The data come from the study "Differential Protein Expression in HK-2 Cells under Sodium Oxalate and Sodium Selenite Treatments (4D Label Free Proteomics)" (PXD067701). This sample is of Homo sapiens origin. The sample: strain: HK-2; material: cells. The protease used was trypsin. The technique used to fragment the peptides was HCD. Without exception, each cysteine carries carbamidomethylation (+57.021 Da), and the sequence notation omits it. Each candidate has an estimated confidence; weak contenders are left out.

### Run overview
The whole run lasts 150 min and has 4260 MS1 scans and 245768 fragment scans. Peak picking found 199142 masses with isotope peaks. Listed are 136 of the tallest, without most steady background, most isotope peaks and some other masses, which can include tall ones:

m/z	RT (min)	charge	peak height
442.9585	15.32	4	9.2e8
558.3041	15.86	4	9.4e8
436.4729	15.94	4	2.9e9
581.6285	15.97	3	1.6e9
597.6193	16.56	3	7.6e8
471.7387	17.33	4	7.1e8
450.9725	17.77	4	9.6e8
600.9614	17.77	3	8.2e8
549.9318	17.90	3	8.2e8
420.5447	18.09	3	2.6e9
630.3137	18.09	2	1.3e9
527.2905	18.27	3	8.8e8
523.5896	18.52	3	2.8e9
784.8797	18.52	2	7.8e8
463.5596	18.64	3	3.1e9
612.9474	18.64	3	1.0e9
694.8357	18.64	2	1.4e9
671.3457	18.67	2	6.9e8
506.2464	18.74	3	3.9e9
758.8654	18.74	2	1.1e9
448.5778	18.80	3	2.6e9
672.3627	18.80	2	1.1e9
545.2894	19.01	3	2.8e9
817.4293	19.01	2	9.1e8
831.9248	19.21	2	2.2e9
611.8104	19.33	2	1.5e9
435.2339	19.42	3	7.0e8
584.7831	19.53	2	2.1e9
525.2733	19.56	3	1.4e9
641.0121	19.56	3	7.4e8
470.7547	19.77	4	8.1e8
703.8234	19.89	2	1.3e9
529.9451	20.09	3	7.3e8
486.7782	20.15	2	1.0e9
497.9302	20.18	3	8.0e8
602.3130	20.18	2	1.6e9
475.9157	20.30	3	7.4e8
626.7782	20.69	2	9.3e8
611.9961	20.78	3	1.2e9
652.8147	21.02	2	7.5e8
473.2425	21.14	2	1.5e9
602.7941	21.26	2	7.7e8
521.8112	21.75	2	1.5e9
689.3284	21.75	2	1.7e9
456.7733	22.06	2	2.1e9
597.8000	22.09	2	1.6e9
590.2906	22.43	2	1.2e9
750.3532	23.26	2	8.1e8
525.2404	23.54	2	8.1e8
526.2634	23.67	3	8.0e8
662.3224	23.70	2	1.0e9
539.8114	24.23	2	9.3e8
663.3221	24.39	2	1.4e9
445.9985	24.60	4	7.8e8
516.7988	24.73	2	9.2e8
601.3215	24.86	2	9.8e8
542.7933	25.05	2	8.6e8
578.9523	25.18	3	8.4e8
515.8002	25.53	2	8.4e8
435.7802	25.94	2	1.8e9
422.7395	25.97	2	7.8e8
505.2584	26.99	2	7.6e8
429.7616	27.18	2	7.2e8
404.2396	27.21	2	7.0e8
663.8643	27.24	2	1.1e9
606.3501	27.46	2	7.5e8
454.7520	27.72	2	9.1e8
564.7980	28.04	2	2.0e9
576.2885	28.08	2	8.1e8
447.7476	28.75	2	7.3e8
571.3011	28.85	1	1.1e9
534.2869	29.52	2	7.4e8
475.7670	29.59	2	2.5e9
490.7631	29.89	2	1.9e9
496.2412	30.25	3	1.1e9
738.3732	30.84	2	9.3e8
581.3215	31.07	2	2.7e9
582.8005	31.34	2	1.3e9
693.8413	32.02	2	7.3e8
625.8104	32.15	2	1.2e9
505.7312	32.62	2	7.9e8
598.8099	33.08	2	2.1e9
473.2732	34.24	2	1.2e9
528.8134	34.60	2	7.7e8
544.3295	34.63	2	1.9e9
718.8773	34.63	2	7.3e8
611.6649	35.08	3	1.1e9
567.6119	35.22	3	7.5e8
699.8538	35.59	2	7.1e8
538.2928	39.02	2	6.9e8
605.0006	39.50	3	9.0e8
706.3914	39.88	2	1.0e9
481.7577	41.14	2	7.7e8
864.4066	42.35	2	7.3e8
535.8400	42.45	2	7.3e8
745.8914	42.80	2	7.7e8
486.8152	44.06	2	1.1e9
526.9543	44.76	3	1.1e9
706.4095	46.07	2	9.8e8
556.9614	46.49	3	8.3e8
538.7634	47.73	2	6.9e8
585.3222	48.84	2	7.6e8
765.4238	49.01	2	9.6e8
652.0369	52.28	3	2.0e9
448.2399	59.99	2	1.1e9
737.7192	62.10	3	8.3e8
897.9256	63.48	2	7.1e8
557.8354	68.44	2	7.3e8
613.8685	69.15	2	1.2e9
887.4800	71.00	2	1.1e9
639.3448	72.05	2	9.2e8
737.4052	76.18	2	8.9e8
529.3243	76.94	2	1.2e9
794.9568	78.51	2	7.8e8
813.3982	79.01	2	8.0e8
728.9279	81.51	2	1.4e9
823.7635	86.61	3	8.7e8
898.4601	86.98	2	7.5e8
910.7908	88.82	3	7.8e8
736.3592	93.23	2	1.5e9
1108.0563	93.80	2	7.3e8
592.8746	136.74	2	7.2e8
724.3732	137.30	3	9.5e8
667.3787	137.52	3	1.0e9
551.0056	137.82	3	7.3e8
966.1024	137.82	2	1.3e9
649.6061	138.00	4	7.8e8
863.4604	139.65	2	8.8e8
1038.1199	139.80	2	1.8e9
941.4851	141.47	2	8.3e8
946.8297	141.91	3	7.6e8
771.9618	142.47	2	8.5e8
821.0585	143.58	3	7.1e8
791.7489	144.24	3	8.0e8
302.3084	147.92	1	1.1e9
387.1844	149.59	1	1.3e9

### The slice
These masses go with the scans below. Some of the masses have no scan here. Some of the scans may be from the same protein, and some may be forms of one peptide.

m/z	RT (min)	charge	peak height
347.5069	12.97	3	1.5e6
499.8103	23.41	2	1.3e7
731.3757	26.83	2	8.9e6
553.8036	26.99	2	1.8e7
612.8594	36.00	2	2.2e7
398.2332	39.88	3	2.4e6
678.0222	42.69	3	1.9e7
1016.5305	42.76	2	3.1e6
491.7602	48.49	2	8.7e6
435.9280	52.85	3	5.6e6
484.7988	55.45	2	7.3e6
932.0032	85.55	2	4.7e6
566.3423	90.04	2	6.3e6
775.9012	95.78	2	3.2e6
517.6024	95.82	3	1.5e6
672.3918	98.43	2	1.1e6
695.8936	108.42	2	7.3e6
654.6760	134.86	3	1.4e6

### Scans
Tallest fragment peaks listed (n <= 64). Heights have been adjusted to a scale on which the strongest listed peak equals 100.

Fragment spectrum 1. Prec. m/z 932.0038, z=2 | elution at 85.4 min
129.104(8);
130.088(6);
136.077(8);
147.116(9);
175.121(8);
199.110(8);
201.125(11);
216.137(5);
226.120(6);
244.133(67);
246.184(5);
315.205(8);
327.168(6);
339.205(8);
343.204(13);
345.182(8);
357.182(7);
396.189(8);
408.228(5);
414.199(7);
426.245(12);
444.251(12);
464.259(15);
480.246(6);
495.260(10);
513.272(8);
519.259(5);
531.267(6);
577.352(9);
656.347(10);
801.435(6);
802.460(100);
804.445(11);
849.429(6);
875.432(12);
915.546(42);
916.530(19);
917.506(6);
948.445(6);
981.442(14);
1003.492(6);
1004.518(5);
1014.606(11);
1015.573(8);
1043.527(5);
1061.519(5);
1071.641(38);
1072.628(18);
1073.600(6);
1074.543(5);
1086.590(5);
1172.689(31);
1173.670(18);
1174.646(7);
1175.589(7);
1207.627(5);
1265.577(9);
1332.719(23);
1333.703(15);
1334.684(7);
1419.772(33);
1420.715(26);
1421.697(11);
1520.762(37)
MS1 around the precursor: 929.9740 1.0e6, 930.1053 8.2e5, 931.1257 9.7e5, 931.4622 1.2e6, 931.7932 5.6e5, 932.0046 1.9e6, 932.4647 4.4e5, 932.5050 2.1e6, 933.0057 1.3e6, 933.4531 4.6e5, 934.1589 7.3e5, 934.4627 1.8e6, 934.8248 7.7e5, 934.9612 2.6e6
Peptide call: SGVVTSCTGVLPQLSMVK
Assignment confidence: confident
Peak annotations:
- 147.116: y1
- 246.184: y2
- 464.259: y4
- 577.352: y5
- 802.460: y7
- 915.546: y8
- 1014.606: y9
- 1071.641: y10
- 1172.689: y11
- 1332.719: y12
- 1419.772: y13
- 244.133: b3
- 343.204: b4
- 444.251: b5
- 948.445: b10
- 129.104: y1-H2O
- 130.088: y1-NH3
- 801.435: y15-H2O(2+)
- 226.120: b3-H2O
- 426.245: b5-H2O
- 513.272: b6-H2O
- 1043.527: b11-H2O
- 216.137: a3
- 315.205: a4
- 201.125: int. VT
- 339.205: int. LPQ
- 656.347: int. PQLSMV

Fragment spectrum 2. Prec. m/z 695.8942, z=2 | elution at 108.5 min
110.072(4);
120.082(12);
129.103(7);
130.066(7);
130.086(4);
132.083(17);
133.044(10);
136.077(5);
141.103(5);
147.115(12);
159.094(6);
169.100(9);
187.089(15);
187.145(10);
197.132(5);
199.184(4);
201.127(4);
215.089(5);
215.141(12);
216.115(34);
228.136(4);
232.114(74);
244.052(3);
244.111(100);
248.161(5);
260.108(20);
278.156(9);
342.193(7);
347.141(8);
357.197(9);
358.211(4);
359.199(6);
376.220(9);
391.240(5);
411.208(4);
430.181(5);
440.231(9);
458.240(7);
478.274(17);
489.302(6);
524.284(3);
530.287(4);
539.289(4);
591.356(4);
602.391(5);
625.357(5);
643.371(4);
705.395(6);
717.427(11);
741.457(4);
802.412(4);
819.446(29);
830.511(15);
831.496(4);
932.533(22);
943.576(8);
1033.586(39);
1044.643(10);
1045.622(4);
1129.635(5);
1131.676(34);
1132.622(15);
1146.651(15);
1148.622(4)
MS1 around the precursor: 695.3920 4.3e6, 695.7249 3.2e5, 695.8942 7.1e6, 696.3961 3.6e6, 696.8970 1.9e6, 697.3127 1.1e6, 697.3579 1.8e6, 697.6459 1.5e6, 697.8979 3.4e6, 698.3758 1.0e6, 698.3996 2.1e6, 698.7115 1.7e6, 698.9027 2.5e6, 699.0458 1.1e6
Peptide call: CVSTLLDLIQTK
Assignment confidence: confident
Peak annotations:
- 147.115: y1
- 248.161: y2
- 376.220: y3
- 489.302: y4
- 602.391: y5
- 717.427: y6
- 830.511: y7
- 943.576: y8
- 1044.643: y9
- 1131.676: y10
- 260.108: b2
- 347.141: b3
- 129.103: y1-H2O
- 130.086: y1-NH3
- 358.211: y3-H2O
- 359.199: y3-NH3
- 430.181: b4-H2O
- 133.044: a1
- 232.114: a2
Probable co-eluting peptide: GWLTINNISLMK/2 at m/z 695.38, with b2 244.111, y2 278.156, b3 357.197, y3 391.240, b4 458.240, y4 478.274, y5 591.356, y7 819.446, y8 932.533, y9 1033.586

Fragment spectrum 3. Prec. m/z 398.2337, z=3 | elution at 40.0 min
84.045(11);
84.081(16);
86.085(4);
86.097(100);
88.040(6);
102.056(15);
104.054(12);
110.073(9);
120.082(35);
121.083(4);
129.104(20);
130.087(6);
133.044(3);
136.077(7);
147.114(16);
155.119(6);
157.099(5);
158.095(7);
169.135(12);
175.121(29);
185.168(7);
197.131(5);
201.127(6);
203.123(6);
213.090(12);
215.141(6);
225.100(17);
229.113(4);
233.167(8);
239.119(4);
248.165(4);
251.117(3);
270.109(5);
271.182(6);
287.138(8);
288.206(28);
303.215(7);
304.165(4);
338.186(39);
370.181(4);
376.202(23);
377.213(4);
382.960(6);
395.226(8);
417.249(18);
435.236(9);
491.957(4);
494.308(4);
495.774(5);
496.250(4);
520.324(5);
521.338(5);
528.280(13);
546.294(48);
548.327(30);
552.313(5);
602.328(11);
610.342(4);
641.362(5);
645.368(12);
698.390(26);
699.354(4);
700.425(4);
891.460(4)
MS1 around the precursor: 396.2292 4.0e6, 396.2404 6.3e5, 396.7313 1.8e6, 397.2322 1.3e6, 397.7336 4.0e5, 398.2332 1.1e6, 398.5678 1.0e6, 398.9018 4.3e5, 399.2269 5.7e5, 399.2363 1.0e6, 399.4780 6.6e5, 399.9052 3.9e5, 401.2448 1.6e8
Peptide call: SHLPLVEELR
Assignment confidence: confident
Peak annotations:
- 175.121: y1
- 288.206: y2
- 417.249: y3
- 546.294: y4
- 645.368: y5
- 225.100: b2
- 338.186: b3
- 435.236: b4
- 548.327: b5
- 158.095: y1-NH3
- 271.182: y2-NH3
- 528.280: y4-H2O
- 84.045: Imm-E-H2O
- 86.097: Imm-L/I
- 102.056: Imm-E
- 110.073: Imm-H

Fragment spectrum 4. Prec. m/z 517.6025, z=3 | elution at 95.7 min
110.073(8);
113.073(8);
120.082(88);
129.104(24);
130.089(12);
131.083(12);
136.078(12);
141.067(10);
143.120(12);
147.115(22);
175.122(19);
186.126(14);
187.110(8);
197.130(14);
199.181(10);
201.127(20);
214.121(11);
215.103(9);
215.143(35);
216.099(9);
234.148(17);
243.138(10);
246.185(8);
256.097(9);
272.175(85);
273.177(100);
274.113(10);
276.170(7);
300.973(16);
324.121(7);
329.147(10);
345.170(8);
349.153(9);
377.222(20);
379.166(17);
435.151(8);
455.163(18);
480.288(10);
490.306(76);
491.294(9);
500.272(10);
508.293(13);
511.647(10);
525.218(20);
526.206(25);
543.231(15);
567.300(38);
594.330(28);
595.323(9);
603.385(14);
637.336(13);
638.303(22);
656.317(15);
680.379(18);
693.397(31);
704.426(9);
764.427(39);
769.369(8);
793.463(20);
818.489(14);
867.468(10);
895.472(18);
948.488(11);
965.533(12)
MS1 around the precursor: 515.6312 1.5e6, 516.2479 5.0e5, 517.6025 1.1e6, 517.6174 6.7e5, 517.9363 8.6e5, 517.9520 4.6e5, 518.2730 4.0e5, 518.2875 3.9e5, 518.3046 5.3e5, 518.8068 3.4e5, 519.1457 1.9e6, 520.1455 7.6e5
Peptide call: QPDMAIMAVNSFVK
Assignment confidence: confident
Peak annotations:
- 147.115: y1
- 246.185: y2
- 197.130: y3(2+)
- 480.288: y4
- 594.330: y5
- 693.397: y6
- 764.427: y7
- 895.472: y8
- 543.231: b5
- 656.317: b6
- 129.104: y1-H2O
- 130.089: y1-NH3
- 324.121: b3-NH3
- 455.163: b4-NH3
- 525.218: b5-H2O
- 526.206: b5-NH3
- 638.303: b6-H2O
- 349.153: int. NSF
- 120.082: Imm-F

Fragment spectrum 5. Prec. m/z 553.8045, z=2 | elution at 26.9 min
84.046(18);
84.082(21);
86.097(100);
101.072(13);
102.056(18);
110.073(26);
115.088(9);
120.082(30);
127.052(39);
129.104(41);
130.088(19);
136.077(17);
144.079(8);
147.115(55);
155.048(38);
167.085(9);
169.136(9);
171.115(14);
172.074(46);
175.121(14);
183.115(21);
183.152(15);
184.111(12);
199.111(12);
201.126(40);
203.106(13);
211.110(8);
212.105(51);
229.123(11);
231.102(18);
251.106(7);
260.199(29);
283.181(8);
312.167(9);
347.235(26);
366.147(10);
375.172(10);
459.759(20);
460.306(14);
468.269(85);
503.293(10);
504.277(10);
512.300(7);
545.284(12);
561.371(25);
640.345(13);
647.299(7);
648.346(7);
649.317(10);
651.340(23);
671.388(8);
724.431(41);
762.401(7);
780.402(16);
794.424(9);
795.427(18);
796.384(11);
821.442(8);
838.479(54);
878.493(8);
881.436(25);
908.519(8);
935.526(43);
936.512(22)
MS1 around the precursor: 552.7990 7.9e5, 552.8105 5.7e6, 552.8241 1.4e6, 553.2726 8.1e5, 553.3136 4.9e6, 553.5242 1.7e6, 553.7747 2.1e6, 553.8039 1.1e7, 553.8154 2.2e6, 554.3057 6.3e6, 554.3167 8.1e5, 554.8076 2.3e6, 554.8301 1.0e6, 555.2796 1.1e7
Peptide call: GNPNYTLSLK
Assignment confidence: confident
Peak annotations:
- 147.115: y1
- 260.199: y2
- 347.235: y3
- 561.371: y5
- 724.431: y6
- 838.479: y7
- 935.526: y8
- 468.269: y8(2+)
- 172.074: b2
- 129.104: y1-H2O
- 130.088: y1-NH3
- 821.442: y7-NH3
- 459.759: y8-NH3(2+)
- 155.048: b2-NH3
- 366.147: b4-NH3
- 144.079: a2
- 545.284: precursor-NH3(2+)
- 183.115: int. LS-H2O
- 184.111: int. NP-CO
- 201.126: int. LS
- 212.105: int. NP
- 375.172: int. PNY
- 84.082: Imm-K-NH3
- 86.097: Imm-L/I
- 136.077: Imm-Y

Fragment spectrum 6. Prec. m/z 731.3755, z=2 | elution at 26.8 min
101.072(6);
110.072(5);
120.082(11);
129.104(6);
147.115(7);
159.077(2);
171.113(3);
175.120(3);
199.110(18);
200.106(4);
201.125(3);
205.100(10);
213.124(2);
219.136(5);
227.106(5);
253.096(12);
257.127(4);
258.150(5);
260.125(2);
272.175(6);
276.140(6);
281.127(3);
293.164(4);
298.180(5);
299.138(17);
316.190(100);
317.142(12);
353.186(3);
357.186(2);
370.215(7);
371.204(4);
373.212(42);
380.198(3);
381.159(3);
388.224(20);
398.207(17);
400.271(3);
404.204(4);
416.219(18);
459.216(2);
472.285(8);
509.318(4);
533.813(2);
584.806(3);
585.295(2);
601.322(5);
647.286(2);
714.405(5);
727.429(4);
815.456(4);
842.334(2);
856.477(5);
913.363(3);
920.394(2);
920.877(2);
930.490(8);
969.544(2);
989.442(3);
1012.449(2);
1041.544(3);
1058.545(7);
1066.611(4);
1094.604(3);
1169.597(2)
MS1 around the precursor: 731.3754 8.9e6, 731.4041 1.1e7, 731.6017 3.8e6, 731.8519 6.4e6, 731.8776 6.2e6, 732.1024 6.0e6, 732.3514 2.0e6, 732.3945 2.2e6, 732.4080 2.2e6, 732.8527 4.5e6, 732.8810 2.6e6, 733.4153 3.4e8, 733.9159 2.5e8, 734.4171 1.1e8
Peptide call: FGAQQDTIEVPEK
Assignment confidence: confident
Peak annotations:
- 147.115: y1
- 373.212: y3
- 472.285: y4
- 601.322: y5
- 714.405: y6
- 815.456: y7
- 930.490: y8
- 1058.545: y9
- 205.100: b2
- 276.140: b3
- 404.204: b4
- 647.286: b6
- 129.104: y1-H2O
- 258.150: y2-H2O
- 1169.597: y10-NH3
- 584.806: y10-H2O(2+)
- 585.295: y10-NH3(2+)
- 257.127: int. GAQ
- 459.216: int. DTIE
- 101.072: Imm-Q
- 120.082: Imm-F

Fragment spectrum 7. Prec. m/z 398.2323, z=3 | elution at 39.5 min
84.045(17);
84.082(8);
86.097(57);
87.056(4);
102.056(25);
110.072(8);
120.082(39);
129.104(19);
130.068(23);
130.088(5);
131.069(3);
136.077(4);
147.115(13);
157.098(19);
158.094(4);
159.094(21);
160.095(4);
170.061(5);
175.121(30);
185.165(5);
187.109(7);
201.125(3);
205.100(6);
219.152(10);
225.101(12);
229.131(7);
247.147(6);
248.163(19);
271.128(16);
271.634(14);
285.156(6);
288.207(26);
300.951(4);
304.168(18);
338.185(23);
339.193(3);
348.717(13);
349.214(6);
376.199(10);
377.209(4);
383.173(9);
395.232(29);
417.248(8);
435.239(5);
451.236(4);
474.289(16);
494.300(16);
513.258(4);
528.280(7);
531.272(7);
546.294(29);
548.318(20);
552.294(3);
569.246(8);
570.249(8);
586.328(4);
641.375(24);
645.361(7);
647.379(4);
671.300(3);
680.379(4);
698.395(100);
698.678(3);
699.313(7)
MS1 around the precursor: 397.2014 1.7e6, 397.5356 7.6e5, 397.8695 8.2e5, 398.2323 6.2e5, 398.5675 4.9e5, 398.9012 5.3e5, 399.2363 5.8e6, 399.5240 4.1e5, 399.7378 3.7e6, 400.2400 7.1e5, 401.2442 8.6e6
Same precursor as scan 3 and at about the same time. Recurring here: scan 3's b3, b4, b5, y1, y2, y3, y4 and y5.
Peptide call: SHLPLVEELR
Assignment confidence: confident
Peak annotations:
- 175.121: y1
- 288.207: y2
- 417.248: y3
- 546.294: y4
- 645.361: y5
- 225.101: b2
- 338.185: b3
- 435.239: b4
- 548.318: b5
- 158.094: y1-NH3
- 528.280: y4-H2O
- 84.045: Imm-E-H2O
- 86.097: Imm-L/I
- 102.056: Imm-E
- 110.072: Imm-H

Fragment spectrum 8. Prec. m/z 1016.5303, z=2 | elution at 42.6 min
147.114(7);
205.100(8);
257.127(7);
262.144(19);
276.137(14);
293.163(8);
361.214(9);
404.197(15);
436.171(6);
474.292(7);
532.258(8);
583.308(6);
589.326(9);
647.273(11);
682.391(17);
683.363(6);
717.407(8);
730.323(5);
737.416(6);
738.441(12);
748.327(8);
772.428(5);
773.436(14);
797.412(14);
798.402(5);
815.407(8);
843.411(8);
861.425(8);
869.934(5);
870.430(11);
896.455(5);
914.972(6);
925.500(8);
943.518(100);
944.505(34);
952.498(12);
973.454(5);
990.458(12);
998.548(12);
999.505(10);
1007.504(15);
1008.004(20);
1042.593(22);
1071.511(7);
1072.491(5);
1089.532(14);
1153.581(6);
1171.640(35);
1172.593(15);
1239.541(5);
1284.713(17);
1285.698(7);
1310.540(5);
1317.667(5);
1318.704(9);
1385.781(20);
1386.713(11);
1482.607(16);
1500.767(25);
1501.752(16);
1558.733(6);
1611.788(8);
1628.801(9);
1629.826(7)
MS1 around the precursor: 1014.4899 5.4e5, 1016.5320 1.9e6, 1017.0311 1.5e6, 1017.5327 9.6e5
Compared with scan 6, the neutral mass is about 570.31 Da heavier. Recurring here: that scan's b2, b3, b4, b6 and y1. Moved by the same mass: that scan's y3 to 943.518 (y8 here), y4 to 1042.593 (y9 here), y5 to 1171.640 (y10 here), y6 to 1284.713 (y11 here), y7 to 1385.781 (y12 here).
Peptide call: FGAQQDTIEVPEKDLVDK
Assignment confidence: confident
Peak annotations:
- 147.114: y1
- 262.144: y2
- 361.214: y3
- 474.292: y4
- 589.326: y5
- 717.407: y6
- 943.518: y8
- 1042.593: y9
- 1171.640: y10
- 1284.713: y11
- 1385.781: y12
- 1500.767: y13
- 205.100: b2
- 276.137: b3
- 404.197: b4
- 532.258: b5
- 647.273: b6
- 748.327: b7
- 861.425: b8
- 990.458: b9
- 1089.532: b10
- 1558.733: b14
- 925.500: y8-H2O
- 1611.788: y14-NH3
- 869.934: y15-H2O(2+)
- 870.430: y15-NH3(2+)
- 730.323: b7-H2O
- 843.411: b8-H2O
- 973.454: b9-NH3
- 1071.511: b10-H2O
- 1072.491: b10-NH3
- 1007.504: precursor-H2O(2+)
- 1008.004: precursor-NH3(2+)
- 257.127: int. QQ

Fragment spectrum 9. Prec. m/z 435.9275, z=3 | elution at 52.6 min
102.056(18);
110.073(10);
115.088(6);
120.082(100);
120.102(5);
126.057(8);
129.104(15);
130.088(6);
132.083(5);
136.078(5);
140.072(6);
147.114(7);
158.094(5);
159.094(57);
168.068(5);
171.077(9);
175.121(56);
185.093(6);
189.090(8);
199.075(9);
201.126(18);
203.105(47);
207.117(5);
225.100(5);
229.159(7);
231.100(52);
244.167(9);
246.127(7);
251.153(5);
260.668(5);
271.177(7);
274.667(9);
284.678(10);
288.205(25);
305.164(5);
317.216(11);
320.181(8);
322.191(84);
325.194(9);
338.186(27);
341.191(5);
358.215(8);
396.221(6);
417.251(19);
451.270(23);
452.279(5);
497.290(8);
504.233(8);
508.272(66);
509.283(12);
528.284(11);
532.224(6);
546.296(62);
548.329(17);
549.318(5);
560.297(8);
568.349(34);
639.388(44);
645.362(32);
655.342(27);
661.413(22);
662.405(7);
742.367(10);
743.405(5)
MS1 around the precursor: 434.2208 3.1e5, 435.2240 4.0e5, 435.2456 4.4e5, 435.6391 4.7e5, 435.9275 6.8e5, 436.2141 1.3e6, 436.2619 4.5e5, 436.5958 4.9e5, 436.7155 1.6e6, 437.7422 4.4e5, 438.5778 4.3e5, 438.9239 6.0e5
Relative to scan 3, the neutral mass is about 113.08 Da heavier. Recurring here: that scan's y1, y2, y3, y4 and y5. Shifted by that mass: scan 3's b2 to 338.186 (b3 here), b3 to 451.270 (b4 here), b4 to 548.329 (b5 here), b5 to 661.413 (b6 here).
Peptide call: ISHLPLVEELR
Assignment confidence: confident
Peak annotations:
- 175.121: y1
- 288.205: y2
- 417.251: y3
- 546.296: y4
- 645.362: y5
- 201.126: b2
- 338.186: b3
- 451.270: b4
- 548.329: b5
- 274.667: b5(2+)
- 661.413: b6
- 158.094: y1-NH3
- 271.177: y2-NH3
- 528.284: y4-H2O
- 320.181: b3-H2O
- 102.056: Imm-E
- 110.073: Imm-H

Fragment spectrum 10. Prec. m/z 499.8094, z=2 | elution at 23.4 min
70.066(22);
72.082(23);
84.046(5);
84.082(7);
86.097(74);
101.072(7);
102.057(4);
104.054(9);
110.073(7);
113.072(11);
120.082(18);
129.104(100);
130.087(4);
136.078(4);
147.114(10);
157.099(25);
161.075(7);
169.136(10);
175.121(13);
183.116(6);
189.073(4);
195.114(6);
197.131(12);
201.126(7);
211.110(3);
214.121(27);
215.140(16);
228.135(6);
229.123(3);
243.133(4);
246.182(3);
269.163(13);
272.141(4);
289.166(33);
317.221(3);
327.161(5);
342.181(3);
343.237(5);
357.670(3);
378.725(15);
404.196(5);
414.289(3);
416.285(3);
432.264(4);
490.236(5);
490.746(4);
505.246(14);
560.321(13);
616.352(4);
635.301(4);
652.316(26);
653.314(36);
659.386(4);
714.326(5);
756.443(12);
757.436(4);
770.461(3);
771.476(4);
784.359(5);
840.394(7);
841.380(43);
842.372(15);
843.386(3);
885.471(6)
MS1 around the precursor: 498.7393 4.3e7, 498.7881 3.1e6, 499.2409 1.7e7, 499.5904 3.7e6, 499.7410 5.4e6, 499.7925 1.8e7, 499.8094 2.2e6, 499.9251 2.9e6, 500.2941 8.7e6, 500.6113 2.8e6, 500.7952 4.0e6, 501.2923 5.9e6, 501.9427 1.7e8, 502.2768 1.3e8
Peptide call: LNNLQVAVK
Assignment confidence: likely
Peak annotations:
- 147.114: y1
- 246.182: y2
- 317.221: y3
- 416.285: y4
- 771.476: y7
- 228.135: b2
- 342.181: b3
- 129.104: y1-H2O
- 130.087: y1-NH3
- 211.110: b2-NH3
- 72.082: Imm-V
- 84.046: Imm-Q-NH3
- 84.082: Imm-K-NH3
- 86.097: Imm-L/I
- 101.072: Imm-Q

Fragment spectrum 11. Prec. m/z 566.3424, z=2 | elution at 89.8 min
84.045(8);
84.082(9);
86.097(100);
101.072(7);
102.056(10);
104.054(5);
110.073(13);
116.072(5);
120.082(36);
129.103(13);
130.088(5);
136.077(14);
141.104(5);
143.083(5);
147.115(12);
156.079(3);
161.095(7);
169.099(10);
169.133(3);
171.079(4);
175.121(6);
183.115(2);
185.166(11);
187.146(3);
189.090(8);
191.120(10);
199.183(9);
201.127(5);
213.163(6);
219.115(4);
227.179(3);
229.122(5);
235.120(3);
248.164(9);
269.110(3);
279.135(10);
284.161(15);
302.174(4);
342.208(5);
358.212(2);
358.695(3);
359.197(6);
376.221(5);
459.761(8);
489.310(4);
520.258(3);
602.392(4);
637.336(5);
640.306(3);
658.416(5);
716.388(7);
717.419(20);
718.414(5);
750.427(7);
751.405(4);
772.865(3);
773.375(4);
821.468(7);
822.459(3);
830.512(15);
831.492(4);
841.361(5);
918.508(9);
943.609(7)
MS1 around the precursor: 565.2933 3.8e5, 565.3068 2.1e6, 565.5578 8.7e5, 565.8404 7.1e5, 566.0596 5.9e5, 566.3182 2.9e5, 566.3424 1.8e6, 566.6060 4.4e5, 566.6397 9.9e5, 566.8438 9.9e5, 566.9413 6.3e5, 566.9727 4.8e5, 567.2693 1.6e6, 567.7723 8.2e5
Compared with scan 2, this peptide measures about 259.10 Da lighter. Recurring here: scan 2's y1, y2, y3, y4, y5, y6 and y7.
Peptide call: STLLDLIQTK
Assignment confidence: confident
Peak annotations:
- 147.115: y1
- 248.164: y2
- 376.221: y3
- 489.310: y4
- 602.392: y5
- 717.419: y6
- 830.512: y7
- 943.609: y8
- 189.090: b2
- 302.174: b3
- 129.103: y1-H2O
- 130.088: y1-NH3
- 358.212: y3-H2O
- 359.197: y3-NH3
- 171.079: b2-H2O
- 284.161: b3-H2O
- 161.095: a2
- 199.183: int. LL-CO
- 201.127: int. LD-CO
- 227.179: int. LL
- 229.122: int. LD
- 342.208: int. LLD
- 84.045: Imm-Q-NH3
- 84.082: Imm-K-NH3
- 86.097: Imm-L/I
- 101.072: Imm-Q

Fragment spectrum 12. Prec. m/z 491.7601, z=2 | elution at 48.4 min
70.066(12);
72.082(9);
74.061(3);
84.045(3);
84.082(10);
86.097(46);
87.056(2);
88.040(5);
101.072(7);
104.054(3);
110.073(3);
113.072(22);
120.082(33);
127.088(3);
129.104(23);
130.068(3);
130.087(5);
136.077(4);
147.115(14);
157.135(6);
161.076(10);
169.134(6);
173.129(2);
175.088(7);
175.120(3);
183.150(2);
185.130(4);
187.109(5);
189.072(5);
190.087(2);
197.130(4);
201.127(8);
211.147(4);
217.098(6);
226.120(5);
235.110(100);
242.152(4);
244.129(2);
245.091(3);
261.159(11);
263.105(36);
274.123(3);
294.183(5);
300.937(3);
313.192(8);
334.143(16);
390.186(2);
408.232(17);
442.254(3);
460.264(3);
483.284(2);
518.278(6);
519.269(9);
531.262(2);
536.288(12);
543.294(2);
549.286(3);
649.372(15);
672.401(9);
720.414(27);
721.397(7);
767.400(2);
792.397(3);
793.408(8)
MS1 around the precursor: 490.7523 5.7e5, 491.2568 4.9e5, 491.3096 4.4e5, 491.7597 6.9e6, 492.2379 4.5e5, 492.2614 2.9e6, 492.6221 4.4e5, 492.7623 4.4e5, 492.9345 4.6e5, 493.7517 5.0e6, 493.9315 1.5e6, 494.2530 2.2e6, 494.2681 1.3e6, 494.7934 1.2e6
Peptide call: DFAIQFNK
Assignment confidence: confident
Peak annotations:
- 147.115: y1
- 261.159: y2
- 408.232: y3
- 536.288: y4
- 649.372: y5
- 720.414: y6
- 263.105: b2
- 334.143: b3
- 129.104: y1-H2O
- 130.087: y1-NH3
- 244.129: y2-NH3
- 518.278: y4-H2O
- 519.269: y4-NH3
- 245.091: b2-H2O
- 88.040: a1
- 235.110: a2
- 157.135: int. AI-CO
- 185.130: int. AI
- 242.152: int. IQ
- 313.192: int. AIQ
- 460.264: int. FAIQ
- 84.045: Imm-Q-NH3
- 84.082: Imm-K-NH3
- 86.097: Imm-L/I
- 87.056: Imm-N
- 101.072: Imm-Q
- 120.082: Imm-F

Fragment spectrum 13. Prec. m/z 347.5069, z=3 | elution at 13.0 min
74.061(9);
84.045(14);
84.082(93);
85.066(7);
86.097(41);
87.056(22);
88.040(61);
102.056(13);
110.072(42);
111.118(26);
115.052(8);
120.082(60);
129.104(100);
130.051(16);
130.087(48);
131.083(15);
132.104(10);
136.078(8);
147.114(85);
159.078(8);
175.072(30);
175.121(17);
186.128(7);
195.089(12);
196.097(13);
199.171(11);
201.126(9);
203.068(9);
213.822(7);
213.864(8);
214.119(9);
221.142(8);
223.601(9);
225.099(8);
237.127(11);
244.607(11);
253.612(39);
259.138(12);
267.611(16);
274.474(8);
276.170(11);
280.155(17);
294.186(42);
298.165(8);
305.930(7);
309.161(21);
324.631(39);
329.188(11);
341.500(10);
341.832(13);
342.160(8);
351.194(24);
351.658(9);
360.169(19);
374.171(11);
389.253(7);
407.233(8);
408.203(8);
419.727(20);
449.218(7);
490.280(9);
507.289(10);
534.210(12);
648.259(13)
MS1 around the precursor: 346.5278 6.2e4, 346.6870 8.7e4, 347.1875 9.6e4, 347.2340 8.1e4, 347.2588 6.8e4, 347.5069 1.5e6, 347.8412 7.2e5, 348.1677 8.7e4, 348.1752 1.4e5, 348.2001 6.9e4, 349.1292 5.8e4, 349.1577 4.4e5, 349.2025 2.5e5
Peptide call: DSHGHNVFK
Assignment confidence: confident
Peak annotations:
- 147.114: y1
- 74.061: y1(2+)
- 294.186: y2
- 351.194: y6(2+)
- 419.727: y7(2+)
- 309.161: y8(3+)
- 203.068: b2
- 534.210: b5
- 267.611: b5(2+)
- 648.259: b6
- 324.631: b6(2+)
- 374.171: b7(2+)
- 129.104: y1-H2O
- 130.087: y1-NH3
- 88.040: a1
- 175.072: a2
- 341.500: precursor-H2O(3+)
- 341.832: precursor-NH3(3+)
- 195.089: int. HG
- 214.119: int. NV
- 225.099: int. SH
- 408.203: int. GHNV
- 84.082: Imm-K-NH3
- 87.056: Imm-N
- 110.072: Imm-H
- 120.082: Imm-F

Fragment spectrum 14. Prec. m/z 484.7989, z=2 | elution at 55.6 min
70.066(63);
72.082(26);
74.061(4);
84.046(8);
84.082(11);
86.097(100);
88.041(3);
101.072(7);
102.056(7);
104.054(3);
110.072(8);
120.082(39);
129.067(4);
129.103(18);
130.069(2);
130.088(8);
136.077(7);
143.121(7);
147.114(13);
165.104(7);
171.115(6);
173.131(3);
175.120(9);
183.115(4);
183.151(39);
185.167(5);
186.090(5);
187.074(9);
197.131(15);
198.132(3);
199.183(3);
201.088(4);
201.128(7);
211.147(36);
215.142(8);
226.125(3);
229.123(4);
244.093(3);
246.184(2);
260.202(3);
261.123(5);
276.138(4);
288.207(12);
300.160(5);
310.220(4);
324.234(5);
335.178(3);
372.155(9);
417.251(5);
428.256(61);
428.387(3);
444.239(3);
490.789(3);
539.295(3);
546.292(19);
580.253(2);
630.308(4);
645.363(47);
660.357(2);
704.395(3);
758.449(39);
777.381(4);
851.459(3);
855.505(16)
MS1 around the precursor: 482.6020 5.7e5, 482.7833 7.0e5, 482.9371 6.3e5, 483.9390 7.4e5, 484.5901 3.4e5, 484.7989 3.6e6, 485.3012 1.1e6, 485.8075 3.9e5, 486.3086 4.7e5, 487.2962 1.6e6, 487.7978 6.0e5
Compared with scan 7, the neutral mass is about 224.09 Da lighter. Shared peaks include scan 7's y1, y2, y3, y4 and y5. Moved by the same mass: that scan's b4 to 211.147 (b2 here), b5 to 324.234 (b3 here).
Peptide call: LPLVEELR
Assignment confidence: confident
Peak annotations:
- 175.120: y1
- 288.207: y2
- 417.251: y3
- 546.292: y4
- 645.363: y5
- 758.449: y6
- 855.505: y7
- 428.256: y7(2+)
- 211.147: b2
- 324.234: b3
- 183.151: a2
- 201.128: int. VE-CO
- 229.123: int. VE
- 70.066: Imm-P
- 72.082: Imm-V
- 84.046: Imm-E-H2O
- 86.097: Imm-L/I
- 102.056: Imm-E

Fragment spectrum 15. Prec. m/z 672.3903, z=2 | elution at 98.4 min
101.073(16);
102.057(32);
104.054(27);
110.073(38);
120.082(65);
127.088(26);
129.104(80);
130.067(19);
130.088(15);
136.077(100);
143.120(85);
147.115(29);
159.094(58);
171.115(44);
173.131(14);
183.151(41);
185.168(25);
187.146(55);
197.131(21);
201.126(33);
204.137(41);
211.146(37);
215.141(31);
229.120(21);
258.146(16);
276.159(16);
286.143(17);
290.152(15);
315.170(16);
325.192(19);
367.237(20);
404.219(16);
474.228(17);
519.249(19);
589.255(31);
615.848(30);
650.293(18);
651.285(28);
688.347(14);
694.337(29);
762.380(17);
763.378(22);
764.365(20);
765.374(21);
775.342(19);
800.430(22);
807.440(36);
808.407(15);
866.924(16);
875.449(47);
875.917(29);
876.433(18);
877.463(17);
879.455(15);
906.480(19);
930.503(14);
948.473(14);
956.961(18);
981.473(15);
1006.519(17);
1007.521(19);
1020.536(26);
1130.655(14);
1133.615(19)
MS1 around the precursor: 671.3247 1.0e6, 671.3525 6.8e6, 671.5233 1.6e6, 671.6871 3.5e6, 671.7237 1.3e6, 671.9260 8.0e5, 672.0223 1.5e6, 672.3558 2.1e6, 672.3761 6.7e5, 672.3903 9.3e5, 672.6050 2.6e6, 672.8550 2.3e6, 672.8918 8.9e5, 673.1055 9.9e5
Peptide call: IPLNVLFVEDGK
Assignment confidence: confident
Peak annotations:
- 147.115: y1
- 204.137: y2
- 694.337: y6
- 807.440: y7
- 404.219: y7(2+)
- 906.480: y8
- 1020.536: y9
- 1133.615: y10
- 615.848: y11(2+)
- 211.146: b2
- 129.104: y1-H2O
- 130.088: y1-NH3
- 183.151: a2
- 325.192: int. PLN
- 102.057: Imm-E
- 120.082: Imm-F

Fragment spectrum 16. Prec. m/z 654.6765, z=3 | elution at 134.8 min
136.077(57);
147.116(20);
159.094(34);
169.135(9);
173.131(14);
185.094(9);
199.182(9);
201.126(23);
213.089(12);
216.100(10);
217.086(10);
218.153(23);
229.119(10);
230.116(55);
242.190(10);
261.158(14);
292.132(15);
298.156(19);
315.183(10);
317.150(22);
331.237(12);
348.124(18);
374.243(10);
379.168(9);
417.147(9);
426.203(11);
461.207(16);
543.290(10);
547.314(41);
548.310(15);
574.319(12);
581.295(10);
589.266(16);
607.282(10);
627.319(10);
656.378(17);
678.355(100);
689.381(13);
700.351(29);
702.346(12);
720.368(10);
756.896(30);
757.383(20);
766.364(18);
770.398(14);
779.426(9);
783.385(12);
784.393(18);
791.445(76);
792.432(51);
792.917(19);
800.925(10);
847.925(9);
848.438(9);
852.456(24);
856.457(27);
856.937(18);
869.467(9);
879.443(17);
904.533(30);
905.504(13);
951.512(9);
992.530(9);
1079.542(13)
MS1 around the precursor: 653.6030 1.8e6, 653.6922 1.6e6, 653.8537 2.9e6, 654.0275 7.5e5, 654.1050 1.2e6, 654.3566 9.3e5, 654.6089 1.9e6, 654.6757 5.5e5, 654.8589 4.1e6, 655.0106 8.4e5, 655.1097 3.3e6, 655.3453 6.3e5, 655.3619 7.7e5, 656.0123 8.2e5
Peptide call: EVSQYIYQVYDSILKN
Assignment confidence: confident
Peak annotations:
- 261.158: y2
- 374.243: y3
- 689.381: y6
- 852.456: y7
- 951.512: y8
- 678.355: y11(2+)
- 229.119: b2
- 607.282: b5
- 720.368: b6
- 426.203: b4-H2O
- 589.266: b5-H2O
- 702.346: b6-H2O
- 201.126: a2
- 136.077: Imm-Y

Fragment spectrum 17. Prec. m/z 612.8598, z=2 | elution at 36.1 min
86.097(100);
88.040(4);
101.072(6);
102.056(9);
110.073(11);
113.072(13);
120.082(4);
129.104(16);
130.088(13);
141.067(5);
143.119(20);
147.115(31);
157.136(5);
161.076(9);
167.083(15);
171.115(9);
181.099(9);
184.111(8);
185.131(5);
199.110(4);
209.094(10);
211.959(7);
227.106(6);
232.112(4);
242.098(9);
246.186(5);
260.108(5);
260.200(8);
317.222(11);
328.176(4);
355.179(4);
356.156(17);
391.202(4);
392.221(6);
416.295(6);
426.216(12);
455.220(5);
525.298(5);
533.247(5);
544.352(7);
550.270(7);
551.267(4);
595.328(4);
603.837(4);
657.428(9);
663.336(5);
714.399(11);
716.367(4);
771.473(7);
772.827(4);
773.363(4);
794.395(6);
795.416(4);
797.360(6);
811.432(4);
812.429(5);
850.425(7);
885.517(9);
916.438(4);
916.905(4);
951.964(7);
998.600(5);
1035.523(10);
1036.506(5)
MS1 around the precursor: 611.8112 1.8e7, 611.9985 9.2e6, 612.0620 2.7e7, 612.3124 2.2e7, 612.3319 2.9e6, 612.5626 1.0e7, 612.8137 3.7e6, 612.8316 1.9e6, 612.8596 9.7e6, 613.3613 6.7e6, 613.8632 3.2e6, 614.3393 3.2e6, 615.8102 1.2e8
Peptide call: EPLNNLQVAVK
Assignment confidence: confident
Peak annotations:
- 147.115: y1
- 246.186: y2
- 317.222: y3
- 416.295: y4
- 544.352: y5
- 657.428: y6
- 771.473: y7
- 885.517: y8
- 998.600: y9
- 227.106: b2
- 129.104: y1-H2O
- 130.088: y1-NH3
- 209.094: b2-H2O
- 550.270: b5-H2O
- 663.336: b6-H2O
- 102.056: a1
- 199.110: a2
- 603.837: precursor-H2O(2+)
- 143.119: int. VA-CO
- 171.115: int. VA
- 86.097: Imm-L/I
- 101.072: Imm-Q

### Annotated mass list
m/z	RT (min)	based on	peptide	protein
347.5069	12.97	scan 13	DSHGHNVFK	MCM2
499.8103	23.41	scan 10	LNNLQVAVK (uncertain)	AP2B1 (or a close relative), if the peptide is right
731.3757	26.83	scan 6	FGAQQDTIEVPEK	MCM2
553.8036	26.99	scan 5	GNPNYTLSLK	AP2B1
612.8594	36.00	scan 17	EPLNNLQVAVK	AP2B1 (or a close relative)
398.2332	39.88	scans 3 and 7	SHLPLVEELR	MCM2
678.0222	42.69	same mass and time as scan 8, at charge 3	FGAQQDTIEVPEKDLVDK	MCM2
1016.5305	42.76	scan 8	FGAQQDTIEVPEKDLVDK	MCM2
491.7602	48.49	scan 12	DFAIQFNK	AP2B1
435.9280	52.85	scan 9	ISHLPLVEELR	MCM2
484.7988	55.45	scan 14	LPLVEELR	MCM2
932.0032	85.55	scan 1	SGVVTSCTGVLPQLSMVK	MCM2
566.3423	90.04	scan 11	STLLDLIQTK	AP2B1 (or a close relative)
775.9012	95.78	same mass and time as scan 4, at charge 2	QPDMAIMAVNSFVK	AP2B1
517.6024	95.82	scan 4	QPDMAIMAVNSFVK	AP2B1
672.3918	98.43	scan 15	IPLNVLFVEDGK	AP2B1
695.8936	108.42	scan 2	CVSTLLDLIQTK	AP2B1 (or a close relative)
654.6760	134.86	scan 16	EVSQYIYQVYDSILKN	AP2B1

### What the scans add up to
- Scans 1, 3, 6, 7, 8, 9, 13 and 14: 7 peptides of DNA replication licensing factor MCM2 (MCM2, P49736). These scans cover residues 208-216, 285-295, 309-326 and 851-868 of its 904 residues.
- Scans 2, 4, 5, 11, 12, 15, 16 and 17: 8 peptides of AP-2 complex subunit beta (AP2B1, P63010). These scans cover residues 80-93, 391-402, 752-759, 798-808, 820-831, 908-917 and 922-937 of its 937 residues. 3 of the peptides could also come from a close relative. Scan 10 may belong here too.